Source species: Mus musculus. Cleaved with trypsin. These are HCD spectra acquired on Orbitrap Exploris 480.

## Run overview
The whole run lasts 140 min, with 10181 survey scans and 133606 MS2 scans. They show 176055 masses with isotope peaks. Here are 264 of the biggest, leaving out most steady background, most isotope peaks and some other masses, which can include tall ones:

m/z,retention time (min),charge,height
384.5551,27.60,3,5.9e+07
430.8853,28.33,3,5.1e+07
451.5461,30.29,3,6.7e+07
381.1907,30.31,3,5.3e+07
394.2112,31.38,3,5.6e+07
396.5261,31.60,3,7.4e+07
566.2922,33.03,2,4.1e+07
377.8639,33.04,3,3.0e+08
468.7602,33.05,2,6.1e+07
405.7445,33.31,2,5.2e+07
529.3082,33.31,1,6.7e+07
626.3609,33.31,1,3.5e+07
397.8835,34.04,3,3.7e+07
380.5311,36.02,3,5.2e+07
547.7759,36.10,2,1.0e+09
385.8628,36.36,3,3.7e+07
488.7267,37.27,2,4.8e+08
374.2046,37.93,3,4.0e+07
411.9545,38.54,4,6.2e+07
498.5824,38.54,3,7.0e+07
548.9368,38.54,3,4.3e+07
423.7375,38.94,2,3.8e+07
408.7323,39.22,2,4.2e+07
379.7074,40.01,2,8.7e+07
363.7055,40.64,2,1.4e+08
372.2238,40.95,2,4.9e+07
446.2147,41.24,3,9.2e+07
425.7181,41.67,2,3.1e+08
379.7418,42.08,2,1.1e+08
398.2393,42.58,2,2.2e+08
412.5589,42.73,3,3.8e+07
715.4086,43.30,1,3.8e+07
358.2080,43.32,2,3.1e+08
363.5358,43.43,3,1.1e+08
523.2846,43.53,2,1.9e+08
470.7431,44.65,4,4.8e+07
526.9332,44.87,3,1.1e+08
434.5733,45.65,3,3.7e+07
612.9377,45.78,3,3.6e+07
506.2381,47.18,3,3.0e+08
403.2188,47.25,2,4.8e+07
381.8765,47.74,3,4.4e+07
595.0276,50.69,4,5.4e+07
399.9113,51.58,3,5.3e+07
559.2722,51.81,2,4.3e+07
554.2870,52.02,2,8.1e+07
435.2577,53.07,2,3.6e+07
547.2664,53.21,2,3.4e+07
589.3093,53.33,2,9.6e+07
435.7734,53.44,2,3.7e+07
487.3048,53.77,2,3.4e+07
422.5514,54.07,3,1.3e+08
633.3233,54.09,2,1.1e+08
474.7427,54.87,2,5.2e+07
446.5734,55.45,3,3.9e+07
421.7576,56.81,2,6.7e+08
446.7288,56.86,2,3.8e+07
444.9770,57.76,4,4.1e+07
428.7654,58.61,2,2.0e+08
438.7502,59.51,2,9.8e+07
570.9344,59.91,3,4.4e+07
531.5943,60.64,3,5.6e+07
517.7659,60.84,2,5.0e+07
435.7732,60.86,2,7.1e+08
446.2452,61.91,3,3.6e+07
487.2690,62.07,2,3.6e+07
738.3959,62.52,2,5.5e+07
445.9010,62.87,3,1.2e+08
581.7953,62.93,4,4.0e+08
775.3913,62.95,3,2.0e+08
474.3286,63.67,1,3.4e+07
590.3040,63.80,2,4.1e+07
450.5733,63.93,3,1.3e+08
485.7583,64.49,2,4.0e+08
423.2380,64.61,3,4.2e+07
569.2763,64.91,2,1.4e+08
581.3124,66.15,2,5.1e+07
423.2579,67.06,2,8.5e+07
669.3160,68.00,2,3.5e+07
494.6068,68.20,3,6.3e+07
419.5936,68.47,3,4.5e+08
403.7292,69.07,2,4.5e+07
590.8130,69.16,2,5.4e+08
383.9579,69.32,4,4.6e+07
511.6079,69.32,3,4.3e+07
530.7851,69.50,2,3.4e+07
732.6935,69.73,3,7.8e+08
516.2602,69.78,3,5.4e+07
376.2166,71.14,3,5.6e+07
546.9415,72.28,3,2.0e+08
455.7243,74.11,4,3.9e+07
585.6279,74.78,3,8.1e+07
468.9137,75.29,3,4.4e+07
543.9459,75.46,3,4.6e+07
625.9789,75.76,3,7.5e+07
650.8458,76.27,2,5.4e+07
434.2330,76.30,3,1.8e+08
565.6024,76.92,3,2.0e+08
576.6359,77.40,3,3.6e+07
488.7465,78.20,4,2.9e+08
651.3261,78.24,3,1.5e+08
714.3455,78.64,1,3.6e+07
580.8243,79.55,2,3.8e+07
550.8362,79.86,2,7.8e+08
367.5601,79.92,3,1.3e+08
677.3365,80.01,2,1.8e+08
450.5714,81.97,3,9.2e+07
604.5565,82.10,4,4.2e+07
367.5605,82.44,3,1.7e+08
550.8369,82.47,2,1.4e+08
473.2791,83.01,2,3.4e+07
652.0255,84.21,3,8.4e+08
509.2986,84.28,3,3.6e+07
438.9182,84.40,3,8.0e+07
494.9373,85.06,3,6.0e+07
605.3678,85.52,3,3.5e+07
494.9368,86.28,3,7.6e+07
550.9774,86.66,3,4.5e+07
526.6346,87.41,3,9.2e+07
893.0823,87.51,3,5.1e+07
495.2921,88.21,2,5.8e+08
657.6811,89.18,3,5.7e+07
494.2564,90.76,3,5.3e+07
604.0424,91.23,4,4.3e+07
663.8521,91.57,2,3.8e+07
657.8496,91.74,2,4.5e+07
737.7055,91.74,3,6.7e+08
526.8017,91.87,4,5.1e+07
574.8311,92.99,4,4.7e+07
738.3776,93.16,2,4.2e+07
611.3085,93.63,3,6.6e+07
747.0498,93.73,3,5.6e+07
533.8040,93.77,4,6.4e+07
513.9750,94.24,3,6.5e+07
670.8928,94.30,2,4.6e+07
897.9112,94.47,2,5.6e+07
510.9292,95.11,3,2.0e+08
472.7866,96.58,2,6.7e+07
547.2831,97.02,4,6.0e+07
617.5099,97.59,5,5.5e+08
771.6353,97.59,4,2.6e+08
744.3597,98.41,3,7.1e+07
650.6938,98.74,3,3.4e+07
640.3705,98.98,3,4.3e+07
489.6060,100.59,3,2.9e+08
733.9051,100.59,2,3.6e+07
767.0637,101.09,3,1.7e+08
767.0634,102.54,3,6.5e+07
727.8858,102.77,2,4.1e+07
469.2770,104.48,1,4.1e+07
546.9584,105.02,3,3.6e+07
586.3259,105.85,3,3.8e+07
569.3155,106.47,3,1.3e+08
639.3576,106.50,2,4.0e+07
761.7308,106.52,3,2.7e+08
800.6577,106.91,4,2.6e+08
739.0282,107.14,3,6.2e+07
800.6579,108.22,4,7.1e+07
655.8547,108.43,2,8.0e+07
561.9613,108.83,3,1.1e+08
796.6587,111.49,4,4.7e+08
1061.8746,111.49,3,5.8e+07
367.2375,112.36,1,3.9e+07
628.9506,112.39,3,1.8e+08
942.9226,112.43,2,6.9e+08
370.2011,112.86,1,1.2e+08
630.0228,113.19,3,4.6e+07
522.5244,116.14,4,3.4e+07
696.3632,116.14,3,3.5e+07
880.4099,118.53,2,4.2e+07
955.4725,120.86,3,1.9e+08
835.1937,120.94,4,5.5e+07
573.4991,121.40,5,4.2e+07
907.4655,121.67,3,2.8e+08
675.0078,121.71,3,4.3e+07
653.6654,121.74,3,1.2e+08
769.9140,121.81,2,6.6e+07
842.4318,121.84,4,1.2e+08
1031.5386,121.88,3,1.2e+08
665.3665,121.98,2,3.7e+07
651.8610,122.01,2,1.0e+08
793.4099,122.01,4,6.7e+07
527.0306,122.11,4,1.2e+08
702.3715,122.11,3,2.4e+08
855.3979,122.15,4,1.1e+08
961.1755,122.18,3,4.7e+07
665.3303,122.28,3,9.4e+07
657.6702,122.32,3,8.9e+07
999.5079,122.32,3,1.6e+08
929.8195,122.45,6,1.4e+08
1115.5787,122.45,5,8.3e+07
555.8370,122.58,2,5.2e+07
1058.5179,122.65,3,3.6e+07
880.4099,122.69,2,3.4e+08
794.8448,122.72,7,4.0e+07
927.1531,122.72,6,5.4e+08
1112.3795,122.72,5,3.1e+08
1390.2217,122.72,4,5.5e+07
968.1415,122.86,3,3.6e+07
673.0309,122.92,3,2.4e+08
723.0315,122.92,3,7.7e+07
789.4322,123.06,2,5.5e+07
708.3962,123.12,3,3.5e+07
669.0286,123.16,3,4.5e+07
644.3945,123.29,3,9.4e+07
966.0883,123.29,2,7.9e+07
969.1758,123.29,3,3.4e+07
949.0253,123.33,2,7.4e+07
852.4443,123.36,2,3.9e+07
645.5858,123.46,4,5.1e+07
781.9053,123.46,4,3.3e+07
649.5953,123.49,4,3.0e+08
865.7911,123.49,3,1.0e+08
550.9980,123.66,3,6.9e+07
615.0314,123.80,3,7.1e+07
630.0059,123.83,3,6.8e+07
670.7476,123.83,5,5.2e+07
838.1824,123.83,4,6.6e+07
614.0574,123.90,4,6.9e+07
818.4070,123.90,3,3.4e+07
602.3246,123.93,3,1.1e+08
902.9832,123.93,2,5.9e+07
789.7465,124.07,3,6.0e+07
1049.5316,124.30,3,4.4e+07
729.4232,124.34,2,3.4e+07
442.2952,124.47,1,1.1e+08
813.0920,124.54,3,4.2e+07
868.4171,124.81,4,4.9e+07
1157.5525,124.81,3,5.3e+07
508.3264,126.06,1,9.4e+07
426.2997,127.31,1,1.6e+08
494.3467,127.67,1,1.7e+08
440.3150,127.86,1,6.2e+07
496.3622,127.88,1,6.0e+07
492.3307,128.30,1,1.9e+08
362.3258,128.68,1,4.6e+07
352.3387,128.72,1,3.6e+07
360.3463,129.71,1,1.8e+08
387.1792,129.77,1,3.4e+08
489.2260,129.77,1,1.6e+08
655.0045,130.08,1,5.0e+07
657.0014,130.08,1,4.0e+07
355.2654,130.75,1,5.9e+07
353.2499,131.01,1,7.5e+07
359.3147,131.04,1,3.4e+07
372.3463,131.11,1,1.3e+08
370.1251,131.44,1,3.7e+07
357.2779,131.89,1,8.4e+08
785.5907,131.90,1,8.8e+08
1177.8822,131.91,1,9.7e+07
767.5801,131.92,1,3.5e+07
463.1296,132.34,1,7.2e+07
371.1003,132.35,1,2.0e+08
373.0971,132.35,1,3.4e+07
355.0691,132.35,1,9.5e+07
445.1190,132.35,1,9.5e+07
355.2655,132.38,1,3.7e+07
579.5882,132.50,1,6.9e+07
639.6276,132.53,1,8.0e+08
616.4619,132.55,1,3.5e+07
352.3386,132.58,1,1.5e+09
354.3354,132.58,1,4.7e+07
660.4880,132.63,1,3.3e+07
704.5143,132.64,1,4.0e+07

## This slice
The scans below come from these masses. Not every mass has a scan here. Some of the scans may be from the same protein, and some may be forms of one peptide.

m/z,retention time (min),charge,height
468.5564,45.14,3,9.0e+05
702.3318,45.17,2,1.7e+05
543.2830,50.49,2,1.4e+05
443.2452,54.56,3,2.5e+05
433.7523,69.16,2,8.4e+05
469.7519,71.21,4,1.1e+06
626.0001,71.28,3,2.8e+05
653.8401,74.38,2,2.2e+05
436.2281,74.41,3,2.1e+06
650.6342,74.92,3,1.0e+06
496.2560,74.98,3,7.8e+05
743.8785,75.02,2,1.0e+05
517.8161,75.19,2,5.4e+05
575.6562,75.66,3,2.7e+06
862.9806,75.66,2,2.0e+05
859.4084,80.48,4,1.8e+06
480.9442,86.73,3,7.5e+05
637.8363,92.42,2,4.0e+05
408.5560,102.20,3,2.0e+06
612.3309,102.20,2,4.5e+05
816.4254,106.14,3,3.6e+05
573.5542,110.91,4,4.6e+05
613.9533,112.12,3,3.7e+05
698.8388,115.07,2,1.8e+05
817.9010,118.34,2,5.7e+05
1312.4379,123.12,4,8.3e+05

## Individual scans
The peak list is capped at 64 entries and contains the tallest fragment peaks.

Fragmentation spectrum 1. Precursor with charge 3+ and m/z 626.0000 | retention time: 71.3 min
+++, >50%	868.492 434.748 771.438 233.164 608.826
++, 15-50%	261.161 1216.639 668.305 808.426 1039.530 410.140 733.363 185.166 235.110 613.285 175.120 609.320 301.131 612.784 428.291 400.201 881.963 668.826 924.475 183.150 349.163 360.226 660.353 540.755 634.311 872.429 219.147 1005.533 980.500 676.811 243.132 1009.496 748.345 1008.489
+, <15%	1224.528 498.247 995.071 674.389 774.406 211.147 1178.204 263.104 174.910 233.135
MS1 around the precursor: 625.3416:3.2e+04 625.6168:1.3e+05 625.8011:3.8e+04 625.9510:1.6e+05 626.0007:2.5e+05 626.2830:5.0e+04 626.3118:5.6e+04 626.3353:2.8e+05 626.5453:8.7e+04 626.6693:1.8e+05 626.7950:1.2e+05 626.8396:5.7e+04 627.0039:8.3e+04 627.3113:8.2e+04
Sequence: LFVYHPNHPPASEVLR
Confidence: very high, 99%
Could also be: none found
Source protein: Serum paraoxonase/arylesterase 2 (Pon2, Q62086)
Assignments: y_8 (868.492); y_8^2 (434.748); y_7 (771.438); a_2 (233.164); y_11^2 (608.826); b_2 (261.161); y_11 (1216.639); y_14^2 (808.426); y_1 (175.120); YH internal (301.131); VYH internal (400.201); y_15^2 (881.963); HPN internal (349.163); b_3 (360.226); b_5 (660.353); y_9 (1005.533); b_8 13C (1009.496); b_8 (1008.489); y_6 (674.389)

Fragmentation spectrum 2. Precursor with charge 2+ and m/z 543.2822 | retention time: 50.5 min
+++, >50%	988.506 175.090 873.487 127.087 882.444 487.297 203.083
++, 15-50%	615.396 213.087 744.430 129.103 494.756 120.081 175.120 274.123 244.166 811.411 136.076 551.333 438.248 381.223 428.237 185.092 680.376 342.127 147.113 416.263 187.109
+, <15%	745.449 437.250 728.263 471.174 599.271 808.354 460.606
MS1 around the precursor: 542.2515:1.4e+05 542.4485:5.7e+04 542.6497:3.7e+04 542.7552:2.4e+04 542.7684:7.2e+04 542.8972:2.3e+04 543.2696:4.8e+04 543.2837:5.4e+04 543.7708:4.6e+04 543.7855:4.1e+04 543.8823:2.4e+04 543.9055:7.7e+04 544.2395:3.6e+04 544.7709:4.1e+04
Sequence: PDEEKAQLR
Confidence: very high, 99%
Could also be: none found
Source protein: Pyrin and HIN domain-containing protein 1 (Pyhin1, Q8BV49)
Assignments: y_8 (988.506); y_7 (873.487); y_4 (487.297); y_5 (615.396); b_2 (213.087); y_6 (744.430); y_8^2 (494.756); y_1 (175.120); y_7-H2O^2 (428.237); a_2 (185.092); b_3 (342.127); y_3 (416.263); y_7^2 (437.250); b_4 (471.174); b_5 (599.271)

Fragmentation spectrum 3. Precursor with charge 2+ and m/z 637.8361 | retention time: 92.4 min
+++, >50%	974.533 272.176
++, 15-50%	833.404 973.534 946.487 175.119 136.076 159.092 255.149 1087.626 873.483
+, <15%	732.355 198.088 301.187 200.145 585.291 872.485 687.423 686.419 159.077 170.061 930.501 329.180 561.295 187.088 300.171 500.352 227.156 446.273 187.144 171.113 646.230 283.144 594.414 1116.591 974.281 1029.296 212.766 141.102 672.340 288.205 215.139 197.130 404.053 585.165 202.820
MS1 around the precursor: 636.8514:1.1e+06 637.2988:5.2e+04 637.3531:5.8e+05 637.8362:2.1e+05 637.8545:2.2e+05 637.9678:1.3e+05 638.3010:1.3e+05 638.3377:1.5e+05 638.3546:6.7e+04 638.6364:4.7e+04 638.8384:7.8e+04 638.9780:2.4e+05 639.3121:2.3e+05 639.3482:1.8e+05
Sequence: GTGLITFSWHR
Confidence: very high, 99%
Could also be: none found
Source protein: Fc receptor-like S, scavenger receptor (Fcrl2, Q91YK7)
Assignments: y_6 (833.404); y_7 (946.487); y_1 (175.119); imm. W (159.092); y_5 (732.355); b_3-H2O (198.088); a_4 (301.187); y_4 (585.291); b_2 (159.077); b_4 (329.180); y_9 (1116.591)
Apparently also in the isolation window: WITGEGEIVLR (2+, m/z 636.85): b_2 (300.171); y_4 (500.352); y_6 (686.419); y_8 (872.485); y_9 (973.534)

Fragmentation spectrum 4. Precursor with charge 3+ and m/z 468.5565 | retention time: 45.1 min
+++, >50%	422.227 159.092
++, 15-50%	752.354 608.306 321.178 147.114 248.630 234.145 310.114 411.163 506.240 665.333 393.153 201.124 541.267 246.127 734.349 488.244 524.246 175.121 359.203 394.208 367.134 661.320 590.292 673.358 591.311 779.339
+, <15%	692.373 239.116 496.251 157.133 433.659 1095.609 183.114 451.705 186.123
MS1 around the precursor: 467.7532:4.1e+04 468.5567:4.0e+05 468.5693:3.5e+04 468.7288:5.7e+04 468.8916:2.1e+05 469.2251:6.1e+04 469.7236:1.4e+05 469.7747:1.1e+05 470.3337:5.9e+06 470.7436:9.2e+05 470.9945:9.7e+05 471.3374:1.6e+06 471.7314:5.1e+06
Sequence: DGHTLQSGWTSSK
Confidence: very high, 99%
Could also be: none found
Source protein: Fc receptor-like S, scavenger receptor (Fcrl2, Q91YK7)
Assignments: y_4 (422.227); imm. W (159.092); y_7 (752.354); y_5 (608.306); y_3 (321.178); y_1 (147.114); y_2 (234.145); b_3 (310.114); b_4 (411.163); b_5-H2O (506.240); y_6 (665.333); b_4-H2O (393.153); y_7-H2O (734.349); y_9-H2O^2 (488.244); b_5 (524.246); y_5-H2O (590.292); b_8-NH3 (779.339); HT internal (239.116); a_5 (496.251)

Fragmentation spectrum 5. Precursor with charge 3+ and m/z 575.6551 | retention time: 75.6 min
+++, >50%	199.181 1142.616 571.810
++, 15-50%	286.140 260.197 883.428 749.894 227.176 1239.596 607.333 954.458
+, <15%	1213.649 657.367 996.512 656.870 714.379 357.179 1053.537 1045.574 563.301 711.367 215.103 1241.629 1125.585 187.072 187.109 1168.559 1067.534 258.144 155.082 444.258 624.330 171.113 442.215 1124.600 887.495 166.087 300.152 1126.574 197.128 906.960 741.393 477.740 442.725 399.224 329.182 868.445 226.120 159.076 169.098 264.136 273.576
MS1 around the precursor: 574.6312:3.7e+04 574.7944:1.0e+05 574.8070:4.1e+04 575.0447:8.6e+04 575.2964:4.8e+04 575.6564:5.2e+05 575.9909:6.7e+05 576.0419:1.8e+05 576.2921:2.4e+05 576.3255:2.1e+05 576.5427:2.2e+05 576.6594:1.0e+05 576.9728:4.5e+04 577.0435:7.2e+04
Sequence: LIADVAPSAIRENDIK
Confidence: very high, 99%
Could also be: none found
Source protein: Flap endonuclease 1 (Fen1, P39749)
Assignments: a_2 (199.181); y_10 (1142.616); y_10^2 (571.810); ADV internal (286.140); y_2 (260.197); y_14^2 (749.894); b_2 (227.176); y_11^2 (607.333); y_11 (1213.649); y_12^2 13C (657.367); y_12^2 (656.870); y_13^2 (714.379); ADVA internal (357.179); y_9 (1045.574); y_10-NH3^2 (563.301); DV internal (215.103); y_10-NH3 (1125.585); AD internal (187.072); DV-CO internal (187.109); y_7^2 (444.258); VA internal (171.113); y_10-H2O (1124.600); y_7 (887.495); y_14-NH3^2 (741.393); IADV internal (399.224); SA internal (159.076); AP internal (169.098)

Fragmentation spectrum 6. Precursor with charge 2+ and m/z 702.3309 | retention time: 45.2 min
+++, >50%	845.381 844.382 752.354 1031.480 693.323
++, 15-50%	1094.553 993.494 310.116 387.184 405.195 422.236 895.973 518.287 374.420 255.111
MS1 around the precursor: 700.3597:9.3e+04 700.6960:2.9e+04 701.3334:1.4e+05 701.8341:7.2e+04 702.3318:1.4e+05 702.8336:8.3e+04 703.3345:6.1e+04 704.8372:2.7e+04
Sequence: DGHTLQSGWTSSK
Confidence: high, 90%
Could also be: none found
Source protein: Fc receptor-like S, scavenger receptor (Fcrl2, Q91YK7)
Assignments: y_7 (752.354); p-H2O^2 (693.323); y_10 (1094.553); y_9 (993.494); b_3 (310.116); y_4-NH3 (405.195)

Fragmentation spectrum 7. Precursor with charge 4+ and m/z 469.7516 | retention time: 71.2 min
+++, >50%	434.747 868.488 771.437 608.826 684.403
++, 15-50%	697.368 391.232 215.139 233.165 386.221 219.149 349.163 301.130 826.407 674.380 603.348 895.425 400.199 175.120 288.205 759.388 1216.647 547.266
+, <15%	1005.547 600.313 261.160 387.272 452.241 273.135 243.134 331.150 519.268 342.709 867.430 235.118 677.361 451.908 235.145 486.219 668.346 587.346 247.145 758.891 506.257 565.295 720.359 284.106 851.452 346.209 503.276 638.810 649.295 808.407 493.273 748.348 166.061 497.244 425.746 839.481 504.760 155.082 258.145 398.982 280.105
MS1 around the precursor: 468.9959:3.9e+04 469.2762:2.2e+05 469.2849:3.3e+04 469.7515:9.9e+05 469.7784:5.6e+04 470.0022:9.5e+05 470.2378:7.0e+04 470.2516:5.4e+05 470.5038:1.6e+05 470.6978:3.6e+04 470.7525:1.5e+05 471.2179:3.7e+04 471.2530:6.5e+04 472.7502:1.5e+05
Same neutral mass as scan 1, in a different charge state and at about the same time. Shared peaks include scan 1's y_6, y_7, y_8, y_8^2, y_9, y_11, y_11^2 and y_14^2.
Sequence: LFVYHPNHPPASEVLR
Confidence: very high, 99%
Could also be: none found
Source protein: Serum paraoxonase/arylesterase 2 (Pon2, Q62086)
Assignments: y_8^2 (434.747); y_8 (868.488); y_7 (771.437); y_11^2 (608.826); a_2 (233.165); y_7^2 (386.221); FV-CO internal (219.149); HPN internal (349.163); YH internal (301.130); y_6 (674.380); y_5 (603.348); VYH internal (400.199); y_1 (175.120); y_2 (288.205); y_13^2 13C (759.388); y_11 (1216.647); FVYH internal (547.266); y_9 (1005.547); y_11-NH3^2 (600.313); b_2 (261.160); y_3 (387.272); y_12^3 13C (452.241); YH-CO internal (273.135); HP internal (235.118); y_12^2 (677.361); y_12^3 (451.908); HPNH internal (486.219); y_12-H2O^2 (668.346); FV internal (247.145); y_13^2 (758.891); y_13^3 (506.257); b_15^2 (851.452); y_9^2 (503.276); y_14^2 (808.407); b_13^3 (497.244); y_8-H2O^2 (425.746); b_8^2 (504.760)

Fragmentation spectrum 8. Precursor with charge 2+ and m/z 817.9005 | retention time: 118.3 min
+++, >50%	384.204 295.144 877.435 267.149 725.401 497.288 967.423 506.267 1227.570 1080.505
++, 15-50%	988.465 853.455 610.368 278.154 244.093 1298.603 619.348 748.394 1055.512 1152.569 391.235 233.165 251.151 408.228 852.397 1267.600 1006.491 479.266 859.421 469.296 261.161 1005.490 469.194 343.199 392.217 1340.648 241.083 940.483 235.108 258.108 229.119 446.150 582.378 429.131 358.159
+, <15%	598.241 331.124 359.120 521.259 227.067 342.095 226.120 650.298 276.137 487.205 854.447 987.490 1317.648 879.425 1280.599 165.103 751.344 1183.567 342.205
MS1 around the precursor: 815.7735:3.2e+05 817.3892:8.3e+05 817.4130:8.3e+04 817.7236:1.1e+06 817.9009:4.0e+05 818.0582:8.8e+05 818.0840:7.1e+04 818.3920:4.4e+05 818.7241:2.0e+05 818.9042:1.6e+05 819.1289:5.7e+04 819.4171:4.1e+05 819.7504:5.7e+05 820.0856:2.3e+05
Sequence: FFLFIDTTEETGSK
Confidence: very high, 99%
Could also be: none found
Source protein: Fc receptor-like S, scavenger receptor (Fcrl2, Q91YK7)
Assignments: b_2 (295.144); a_2 (267.149); y_9 (967.423); y_11 (1227.570); y_10 (1080.505); b_3 (408.228); y_8 (852.397); y_4 (392.217); y_12 (1340.648); y_5 (521.259); y_6 (650.298); y_7 (751.344)
Apparently also in the isolation window: FVHLLDQSDQDFQEELDLMK (3+, m/z 817.39): y_2 (278.154); b_3 (384.204); y_3 (391.235); b_4 (497.288); y_4 (506.267); b_5 (610.368); y_5 (619.348); b_6 (725.401); y_6 (748.394); b_7 (853.455); y_7 (877.435); b_8 (940.483); y_8 (1005.490); b_9 (1055.512); b_10 (1183.567); b_11 (1298.603)

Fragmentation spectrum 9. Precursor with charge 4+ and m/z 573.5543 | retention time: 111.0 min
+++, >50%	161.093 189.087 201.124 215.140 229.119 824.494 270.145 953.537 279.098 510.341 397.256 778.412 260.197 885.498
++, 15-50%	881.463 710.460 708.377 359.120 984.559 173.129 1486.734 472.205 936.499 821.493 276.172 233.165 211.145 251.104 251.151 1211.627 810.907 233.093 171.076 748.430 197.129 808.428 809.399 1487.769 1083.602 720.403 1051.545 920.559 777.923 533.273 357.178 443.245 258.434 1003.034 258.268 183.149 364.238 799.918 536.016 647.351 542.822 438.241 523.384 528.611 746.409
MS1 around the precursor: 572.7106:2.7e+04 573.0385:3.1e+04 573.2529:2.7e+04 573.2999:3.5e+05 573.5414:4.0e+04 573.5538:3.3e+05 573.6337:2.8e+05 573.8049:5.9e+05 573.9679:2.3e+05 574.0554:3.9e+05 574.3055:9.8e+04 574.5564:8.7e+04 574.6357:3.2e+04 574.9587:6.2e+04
Sequence: STVEIFKFQEEENSLLHLK
Confidence: very high, 99%
Could also be: none found
Source protein: Serum paraoxonase/arylesterase 2 (Pon2, Q62086)
Assignments: a_2 (161.093); b_2 (189.087); y_7 (824.494); b_3-H2O (270.145); y_8 (953.537); y_4 (510.341); y_3 (397.256); y_2 (260.197); y_14^2 (881.463); y_6 (710.460); y_10 (1211.627); b_2-H2O (171.076); KFQE internal (533.273)

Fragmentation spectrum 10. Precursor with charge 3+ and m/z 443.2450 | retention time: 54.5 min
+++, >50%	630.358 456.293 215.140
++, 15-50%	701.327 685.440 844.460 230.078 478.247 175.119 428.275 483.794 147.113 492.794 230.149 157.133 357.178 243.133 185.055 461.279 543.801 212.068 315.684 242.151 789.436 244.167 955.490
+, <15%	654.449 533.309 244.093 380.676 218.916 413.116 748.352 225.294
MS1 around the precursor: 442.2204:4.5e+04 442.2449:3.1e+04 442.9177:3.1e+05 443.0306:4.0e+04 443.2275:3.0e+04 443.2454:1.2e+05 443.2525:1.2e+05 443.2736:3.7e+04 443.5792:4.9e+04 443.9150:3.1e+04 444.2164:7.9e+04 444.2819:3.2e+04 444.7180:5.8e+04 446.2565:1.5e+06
Sequence: LELQDVPEKTR
Confidence: very high, 99%
Could also be: none found
Source protein: Docking protein 2 (Dok2, O70469)
Assignments: y_5 (630.358); a_2 (215.140); y_7 (844.460); y_8-NH3^2 (478.247); y_1 (175.119); LQD internal (357.178); b_2 (243.133); y_5^2 (315.684); y_8-NH3 (955.490); y_4 (533.309)

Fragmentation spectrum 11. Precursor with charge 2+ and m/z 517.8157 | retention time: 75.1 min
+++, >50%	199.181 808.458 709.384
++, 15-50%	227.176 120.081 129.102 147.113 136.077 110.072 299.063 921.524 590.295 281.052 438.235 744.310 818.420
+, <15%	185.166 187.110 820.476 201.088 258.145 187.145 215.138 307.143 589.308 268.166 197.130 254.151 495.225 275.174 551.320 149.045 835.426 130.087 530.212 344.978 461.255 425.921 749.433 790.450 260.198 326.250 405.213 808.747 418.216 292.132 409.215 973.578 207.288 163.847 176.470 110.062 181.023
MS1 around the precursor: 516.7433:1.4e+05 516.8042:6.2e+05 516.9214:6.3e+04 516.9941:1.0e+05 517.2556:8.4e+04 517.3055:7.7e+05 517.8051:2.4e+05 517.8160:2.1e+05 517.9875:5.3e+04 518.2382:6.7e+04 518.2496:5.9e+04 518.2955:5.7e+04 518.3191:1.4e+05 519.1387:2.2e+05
Sequence: LLVGTLYQK
Confidence: very high, 99%
Could also be: none found
Source protein: Serum paraoxonase/arylesterase 2 (Pon2, Q62086)
Assignments: a_2 (199.181); y_7 (808.458); y_6 (709.384); b_2 (227.176); y_1-H2O (129.102); y_1 (147.113); imm. Y (136.077); y_3 (438.235); y_2-NH3 (258.145); TL-CO internal (187.145); TL internal (215.138); TL-H2O internal (197.130); y_2 (275.174); y_4 (551.320); y_1-NH3 (130.087); y_7-H2O (790.450); LYQ internal (405.213); YQ internal (292.132)

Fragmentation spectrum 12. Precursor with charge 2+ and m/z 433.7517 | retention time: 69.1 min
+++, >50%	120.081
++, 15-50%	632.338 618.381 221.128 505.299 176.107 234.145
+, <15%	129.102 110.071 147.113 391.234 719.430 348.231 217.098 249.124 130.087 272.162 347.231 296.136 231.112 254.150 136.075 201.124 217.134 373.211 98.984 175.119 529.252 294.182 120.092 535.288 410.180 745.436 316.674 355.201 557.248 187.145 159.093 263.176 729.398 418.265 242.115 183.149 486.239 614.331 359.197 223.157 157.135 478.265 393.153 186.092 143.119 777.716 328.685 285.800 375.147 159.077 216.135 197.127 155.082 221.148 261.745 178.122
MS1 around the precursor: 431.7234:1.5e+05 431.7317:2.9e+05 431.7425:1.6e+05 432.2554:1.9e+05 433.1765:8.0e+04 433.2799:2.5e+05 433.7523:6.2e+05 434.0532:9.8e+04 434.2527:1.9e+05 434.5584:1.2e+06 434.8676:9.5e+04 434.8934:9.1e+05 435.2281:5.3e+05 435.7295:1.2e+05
Sequence: FTISAISK
Confidence: very high, 99%
Could also be: none found
Source protein: Fc receptor-like S, scavenger receptor (Fcrl2, Q91YK7)
Assignments: imm. F (120.081); y_6 (618.381); a_2 (221.128); y_5 (505.299); y_2 (234.145); y_1-H2O (129.102); y_1 (147.113); y_7 (719.430); b_2 (249.124); y_1-NH3 (130.087); ISA internal (272.162); y_3 (347.231); b_2-H2O (231.112); ISA-H2O internal (254.150); y_4-NH3^2 (201.124); TISA internal (373.211); y_4 (418.265); SA internal (159.077); y_2-H2O (216.135)

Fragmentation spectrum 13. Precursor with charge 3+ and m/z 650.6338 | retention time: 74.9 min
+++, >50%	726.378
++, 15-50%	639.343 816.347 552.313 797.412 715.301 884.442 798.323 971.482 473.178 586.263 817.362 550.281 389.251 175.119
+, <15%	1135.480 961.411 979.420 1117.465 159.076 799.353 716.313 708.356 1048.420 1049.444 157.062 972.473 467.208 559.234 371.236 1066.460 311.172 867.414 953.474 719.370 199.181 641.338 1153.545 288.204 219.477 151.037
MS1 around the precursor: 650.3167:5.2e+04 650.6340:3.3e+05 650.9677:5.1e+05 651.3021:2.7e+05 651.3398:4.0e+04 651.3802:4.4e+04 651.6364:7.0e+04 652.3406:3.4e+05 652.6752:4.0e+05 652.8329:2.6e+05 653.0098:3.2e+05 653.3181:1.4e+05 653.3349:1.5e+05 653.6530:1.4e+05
Sequence: DGYHIETYSSASSYTIR
Confidence: very high, 99%
Could also be: none found
Source protein: Fc receptor-like S, scavenger receptor (Fcrl2, Q91YK7)
Assignments: y_6 (726.378); y_5 (639.343); b_7 (816.347); y_4 (552.313); y_7 (797.412); b_6 (715.301); y_8 (884.442); y_9 (971.482); b_4 (473.178); b_5 (586.263); y_3 (389.251); y_1 (175.119); b_10-H2O (1135.480); b_8-H2O (961.411); b_8 (979.420); SA internal (159.076); y_6-H2O (708.356); b_9-H2O (1048.420); y_3-H2O (371.236); b_9 (1066.460); y_5-H2O^2 (311.172); y_8-NH3 (867.414); y_9-H2O (953.474); y_2 (288.204)

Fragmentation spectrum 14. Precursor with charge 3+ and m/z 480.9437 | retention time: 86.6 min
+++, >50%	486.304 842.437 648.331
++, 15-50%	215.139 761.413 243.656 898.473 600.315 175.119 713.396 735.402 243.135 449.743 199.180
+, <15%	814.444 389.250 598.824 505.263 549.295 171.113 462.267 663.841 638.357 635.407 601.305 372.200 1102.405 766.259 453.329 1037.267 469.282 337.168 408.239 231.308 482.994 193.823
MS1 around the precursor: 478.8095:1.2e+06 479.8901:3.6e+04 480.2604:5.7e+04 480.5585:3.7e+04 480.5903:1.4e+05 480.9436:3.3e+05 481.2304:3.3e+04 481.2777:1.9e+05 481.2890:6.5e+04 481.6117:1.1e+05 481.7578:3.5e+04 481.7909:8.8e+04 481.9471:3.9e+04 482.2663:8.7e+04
Sequence: SQRVELEIPTIR
Confidence: very high, 99%
Could also be: none found
Source protein: Fc receptor-like S, scavenger receptor (Fcrl2, Q91YK7)
Assignments: y_4 (486.304); b_7 (842.437); TI internal (215.139); y_4^2 (243.656); b_5 (600.315); y_1 (175.119); b_6 (713.396); EL internal (243.135); a_7 (814.444); y_3 (389.250); b_3 (372.200); y_4-NH3 (469.282)

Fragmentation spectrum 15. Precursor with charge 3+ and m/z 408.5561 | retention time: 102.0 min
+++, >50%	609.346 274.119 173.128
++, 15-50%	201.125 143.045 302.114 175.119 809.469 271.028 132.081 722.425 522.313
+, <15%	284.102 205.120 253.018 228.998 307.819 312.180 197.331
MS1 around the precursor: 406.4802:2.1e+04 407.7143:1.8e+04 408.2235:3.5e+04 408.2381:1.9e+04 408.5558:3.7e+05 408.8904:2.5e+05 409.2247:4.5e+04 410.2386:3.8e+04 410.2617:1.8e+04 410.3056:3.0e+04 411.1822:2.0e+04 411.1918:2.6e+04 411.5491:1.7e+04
Sequence: DWLSISLPHR
Confidence: very high, 99%
Could also be: none found
Source protein: Fc receptor-like S, scavenger receptor (Fcrl2, Q91YK7)
Assignments: y_5 (609.346); a_2 (274.119); LS-CO internal (173.128); LS internal (201.125); b_2 (302.114); y_1 (175.119); y_7 (809.469); y_6 (722.425); y_4 (522.313); b_2-H2O (284.102); y_3^2 (205.120); y_2 (312.180)

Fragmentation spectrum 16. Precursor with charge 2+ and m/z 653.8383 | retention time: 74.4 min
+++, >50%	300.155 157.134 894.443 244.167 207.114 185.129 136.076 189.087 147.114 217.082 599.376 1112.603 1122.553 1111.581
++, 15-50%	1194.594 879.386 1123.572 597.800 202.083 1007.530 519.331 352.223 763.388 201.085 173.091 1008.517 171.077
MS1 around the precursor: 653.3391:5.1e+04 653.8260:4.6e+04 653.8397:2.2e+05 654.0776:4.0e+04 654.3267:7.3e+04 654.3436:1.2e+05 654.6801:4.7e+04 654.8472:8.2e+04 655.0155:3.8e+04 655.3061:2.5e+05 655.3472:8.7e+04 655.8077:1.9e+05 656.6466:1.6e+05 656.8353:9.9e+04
Sequence: IADLMEDKFPK
Confidence: very high, 99%
Could also be: none found
Source protein: Pyrin and HIN domain-containing protein 1 (Pyhin1, Q8BV49) (or a close relative)
Assignments: b_3 (300.155); a_2 (157.134); y_7 (894.443); y_2 (244.167); b_2 (185.129); y_1 (147.114); y_9 (1122.553); y_8 (1007.530); y_4 (519.331)

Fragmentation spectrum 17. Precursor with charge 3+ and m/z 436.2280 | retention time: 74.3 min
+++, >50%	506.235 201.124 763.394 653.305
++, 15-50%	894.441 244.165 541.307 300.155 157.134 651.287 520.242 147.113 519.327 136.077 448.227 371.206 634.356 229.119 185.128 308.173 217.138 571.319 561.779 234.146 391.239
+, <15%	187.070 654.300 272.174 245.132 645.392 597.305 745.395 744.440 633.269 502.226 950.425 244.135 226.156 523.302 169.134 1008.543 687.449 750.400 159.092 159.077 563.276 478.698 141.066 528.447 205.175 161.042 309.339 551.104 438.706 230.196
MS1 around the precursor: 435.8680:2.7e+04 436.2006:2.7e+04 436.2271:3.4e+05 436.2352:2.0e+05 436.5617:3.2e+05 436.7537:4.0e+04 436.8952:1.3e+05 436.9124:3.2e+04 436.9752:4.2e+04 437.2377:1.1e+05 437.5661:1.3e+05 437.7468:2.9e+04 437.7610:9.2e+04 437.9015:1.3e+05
The same neutral mass as scan 16, at another charge and at about the same time. Recurring here: scan 16's b_2, b_3, y_1, y_2, y_4 and y_7.
Sequence: IADLMEDKFPK
Confidence: very high, 99%
Could also be: none found
Source protein: Pyrin and HIN domain-containing protein 1 (Pyhin1, Q8BV49) (or a close relative)
Assignments: y_6 (763.394); y_7 (894.441); y_2 (244.165); b_3 (300.155); a_2 (157.134); EDKF internal (520.242); y_1 (147.113); y_4 (519.327); y_5 (634.356); b_2 (185.128); y_9^2 (561.779); y_3 (391.239); y_10^2 (597.305); y_6-H2O (745.395); y_2-H2O (226.156)
Apparently also in the isolation window: RFSDFLGLHSK (3+, m/z 436.23): y_2 (234.146); y_3 (371.206); b_4 (506.235); y_5 (541.307); b_5 (653.305)

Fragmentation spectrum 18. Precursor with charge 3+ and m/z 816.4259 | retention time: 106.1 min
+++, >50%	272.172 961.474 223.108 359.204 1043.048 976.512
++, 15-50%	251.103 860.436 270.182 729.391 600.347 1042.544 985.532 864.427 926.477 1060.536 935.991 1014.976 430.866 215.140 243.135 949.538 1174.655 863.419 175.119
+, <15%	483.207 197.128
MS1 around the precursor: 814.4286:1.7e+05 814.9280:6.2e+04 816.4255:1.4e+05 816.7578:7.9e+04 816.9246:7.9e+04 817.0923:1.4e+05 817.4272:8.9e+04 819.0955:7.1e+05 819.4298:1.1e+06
Sequence: SYIDVERIPVSQVTMEIQPSR
Confidence: very high, 99%
Could also be: none found
Source protein: Fc receptor-like S, scavenger receptor (Fcrl2, Q91YK7)
Assignments: y_8 (961.474); a_2 (223.108); y_3 (359.204); y_18^2 13C (1043.048); b_8 (976.512); b_2 (251.103); y_7 (860.436); y_6 (729.391); y_5 (600.347); y_18^2 (1042.544); y_16-H2O^2 (926.477); y_9 (1060.536); EI-CO internal (215.140); EI internal (243.135); b_7 (863.419); y_1 (175.119); PV internal (197.128)

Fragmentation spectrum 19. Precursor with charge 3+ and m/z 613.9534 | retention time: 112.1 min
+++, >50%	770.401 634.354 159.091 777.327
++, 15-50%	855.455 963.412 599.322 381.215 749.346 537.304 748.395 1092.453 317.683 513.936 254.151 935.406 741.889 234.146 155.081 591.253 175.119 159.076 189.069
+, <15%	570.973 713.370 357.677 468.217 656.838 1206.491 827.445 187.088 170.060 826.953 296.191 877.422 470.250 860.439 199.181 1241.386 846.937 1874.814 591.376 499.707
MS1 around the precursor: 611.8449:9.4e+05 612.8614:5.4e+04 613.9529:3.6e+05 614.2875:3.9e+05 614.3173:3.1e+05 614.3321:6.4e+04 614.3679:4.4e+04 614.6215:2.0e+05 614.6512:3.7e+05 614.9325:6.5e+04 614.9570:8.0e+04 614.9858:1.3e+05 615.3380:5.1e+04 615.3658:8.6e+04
Sequence: DGDRFWWENPGVFSK
Confidence: very high, 99%
Could also be: none found
Source protein: Myeloperoxidase (Mpo, P11247)
Assignments: y_6 (634.354); imm. W (159.091); b_6 (777.327); b_7 (963.412); y_3 (381.215); y_5 (537.304); y_7 (748.395); b_8 (1092.453); y_6^2 (317.683); PGV internal (254.151); y_2 (234.146); PG internal (155.081); b_5 (591.253); b_9 (1206.491)

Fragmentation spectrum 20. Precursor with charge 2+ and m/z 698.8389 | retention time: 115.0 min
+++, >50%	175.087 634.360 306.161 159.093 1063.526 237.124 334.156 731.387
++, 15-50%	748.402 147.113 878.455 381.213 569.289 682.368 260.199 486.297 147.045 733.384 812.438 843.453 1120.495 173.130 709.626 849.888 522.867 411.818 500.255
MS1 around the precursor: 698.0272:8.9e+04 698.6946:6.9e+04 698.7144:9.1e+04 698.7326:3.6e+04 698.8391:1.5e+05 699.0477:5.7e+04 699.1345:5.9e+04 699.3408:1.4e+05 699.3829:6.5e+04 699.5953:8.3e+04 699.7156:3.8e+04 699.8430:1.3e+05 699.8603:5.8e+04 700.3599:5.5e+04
Against scan 19, the neutral mass is about 443.18 Da lighter. Shared peaks include that scan's y_3, y_6 and y_7. Moved by the same mass: that scan's b_6 to 334.156 (b_2 here).
Sequence: FWWENPGVFSK
Confidence: very high, 99%
Could also be: none found
Source protein: Myeloperoxidase (Mpo, P11247)
Assignments: y_6 (634.360); a_2 (306.161); imm. W (159.093); y_9 (1063.526); b_2 (334.156); y_7 (748.402); y_1 (147.113); y_3 (381.213)

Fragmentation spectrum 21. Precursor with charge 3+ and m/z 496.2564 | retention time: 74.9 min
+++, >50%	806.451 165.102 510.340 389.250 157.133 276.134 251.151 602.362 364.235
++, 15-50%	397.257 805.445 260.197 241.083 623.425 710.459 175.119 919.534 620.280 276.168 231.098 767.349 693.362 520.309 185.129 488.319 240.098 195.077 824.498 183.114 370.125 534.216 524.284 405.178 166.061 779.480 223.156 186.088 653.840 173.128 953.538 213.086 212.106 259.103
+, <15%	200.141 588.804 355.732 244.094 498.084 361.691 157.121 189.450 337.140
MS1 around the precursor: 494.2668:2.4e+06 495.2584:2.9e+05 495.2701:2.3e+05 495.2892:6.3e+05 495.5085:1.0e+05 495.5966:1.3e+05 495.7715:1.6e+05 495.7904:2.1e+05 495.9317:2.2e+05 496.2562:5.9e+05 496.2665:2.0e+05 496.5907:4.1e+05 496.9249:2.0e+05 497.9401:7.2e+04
Relative to scan 9, the neutral mass is about 804.44 Da lighter. The peaks in common include scan 9's y_2, y_3, y_4, y_6, y_7 and y_8.
Sequence: FQEEENSLLHLK
Confidence: very high, 99%
Could also be: none found
Source protein: Serum paraoxonase/arylesterase 2 (Pon2, Q62086)
Assignments: y_4 (510.340); b_2 (276.134); LLH internal (364.235); y_3 (397.257); y_2 (260.197); y_5 (623.425); y_6 (710.459); y_7 (824.498); b_4 (534.216); b_3 (405.178); y_8 (953.538); y_6^2 (355.732)

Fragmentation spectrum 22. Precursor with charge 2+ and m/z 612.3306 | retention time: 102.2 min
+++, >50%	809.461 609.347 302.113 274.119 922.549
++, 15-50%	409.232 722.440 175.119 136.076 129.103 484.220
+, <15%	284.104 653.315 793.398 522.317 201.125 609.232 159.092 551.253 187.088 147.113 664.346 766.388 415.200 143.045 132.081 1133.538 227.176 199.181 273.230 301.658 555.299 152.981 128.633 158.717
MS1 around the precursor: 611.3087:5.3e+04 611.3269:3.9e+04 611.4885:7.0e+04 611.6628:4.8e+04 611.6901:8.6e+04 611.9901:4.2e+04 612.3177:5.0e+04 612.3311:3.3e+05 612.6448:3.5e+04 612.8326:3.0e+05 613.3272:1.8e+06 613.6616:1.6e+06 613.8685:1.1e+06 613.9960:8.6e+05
The same neutral mass as scan 15, in a different charge state and at about the same time. Shared peaks include scan 15's b_2, y_1, y_4, y_5, y_6 and y_7.
Sequence: DWLSISLPHR
Confidence: very high, 99%
Could also be: none found
Source protein: Fc receptor-like S, scavenger receptor (Fcrl2, Q91YK7)
Assignments: y_7 (809.461); y_5 (609.347); b_2 (302.113); a_2 (274.119); y_8 (922.549); y_3 (409.232); y_6 (722.440); y_1 (175.119); b_4-H2O (484.220); b_2-H2O (284.104); y_4 (522.317); LS internal (201.125); imm. W (159.092); b_3 (415.200)

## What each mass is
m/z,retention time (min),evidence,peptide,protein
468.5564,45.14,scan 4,DGHTLQSGWTSSK,Fcrl2
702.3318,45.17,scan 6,DGHTLQSGWTSSK,Fcrl2
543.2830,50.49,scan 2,PDEEKAQLR,Pyhin1
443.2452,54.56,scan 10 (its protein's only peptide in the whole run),LELQDVPEKTR,Dok2 (rests on one peptide)
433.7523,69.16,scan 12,FTISAISK,Fcrl2
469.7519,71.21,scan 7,LFVYHPNHPPASEVLR,Pon2
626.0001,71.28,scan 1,LFVYHPNHPPASEVLR,Pon2
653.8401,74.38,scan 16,IADLMEDKFPK,Pyhin1 (or a close relative)
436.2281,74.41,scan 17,IADLMEDKFPK,Pyhin1 (or a close relative)
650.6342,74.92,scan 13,DGYHIETYSSASSYTIR,Fcrl2
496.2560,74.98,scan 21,FQEEENSLLHLK,Pon2
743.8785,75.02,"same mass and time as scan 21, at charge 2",FQEEENSLLHLK,Pon2
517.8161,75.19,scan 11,LLVGTLYQK,Pon2
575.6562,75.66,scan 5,LIADVAPSAIRENDIK,Fen1
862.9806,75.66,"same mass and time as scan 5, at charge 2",LIADVAPSAIRENDIK,Fen1
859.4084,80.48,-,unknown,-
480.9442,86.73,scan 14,SQRVELEIPTIR,Fcrl2
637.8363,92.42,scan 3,GTGLITFSWHR,Fcrl2
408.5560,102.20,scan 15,DWLSISLPHR,Fcrl2
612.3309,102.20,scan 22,DWLSISLPHR,Fcrl2
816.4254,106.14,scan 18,SYIDVERIPVSQVTMEIQPSR,Fcrl2
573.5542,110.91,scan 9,STVEIFKFQEEENSLLHLK,Pon2
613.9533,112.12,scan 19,DGDRFWWENPGVFSK,Mpo
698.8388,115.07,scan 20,FWWENPGVFSK,Mpo
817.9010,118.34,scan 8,FFLFIDTTEETGSK,Fcrl2
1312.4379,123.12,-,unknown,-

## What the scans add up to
- Scans 1, 7, 9, 11 and 21: 4 peptides of Serum paraoxonase/arylesterase 2 (Pon2, Q62086). These scans cover residues 138-156, 290-305 and 340-348 of its 354 residues.
- Scans 2, 16 and 17: 2 peptides of Pyrin and HIN domain-containing protein 1 (Pyhin1, Q8BV49). These scans cover residues 47-57 and 398-406 of its 420 residues. 1 of the peptides could also come from a close relative.
- Scans 3, 4, 6, 8, 12, 13, 14, 15, 18 and 22: 8 peptides of Fc receptor-like S, scavenger receptor (Fcrl2, Q91YK7). These scans cover residues 18-27, 54-70, 88-101, 151-171, 195-215, 240-250 and 264-275 of its 509 residues.
- Scans 19 and 20: 2 peptides of Myeloperoxidase (Mpo, P11247). These scans cover residues 648-662 of its 718 residues.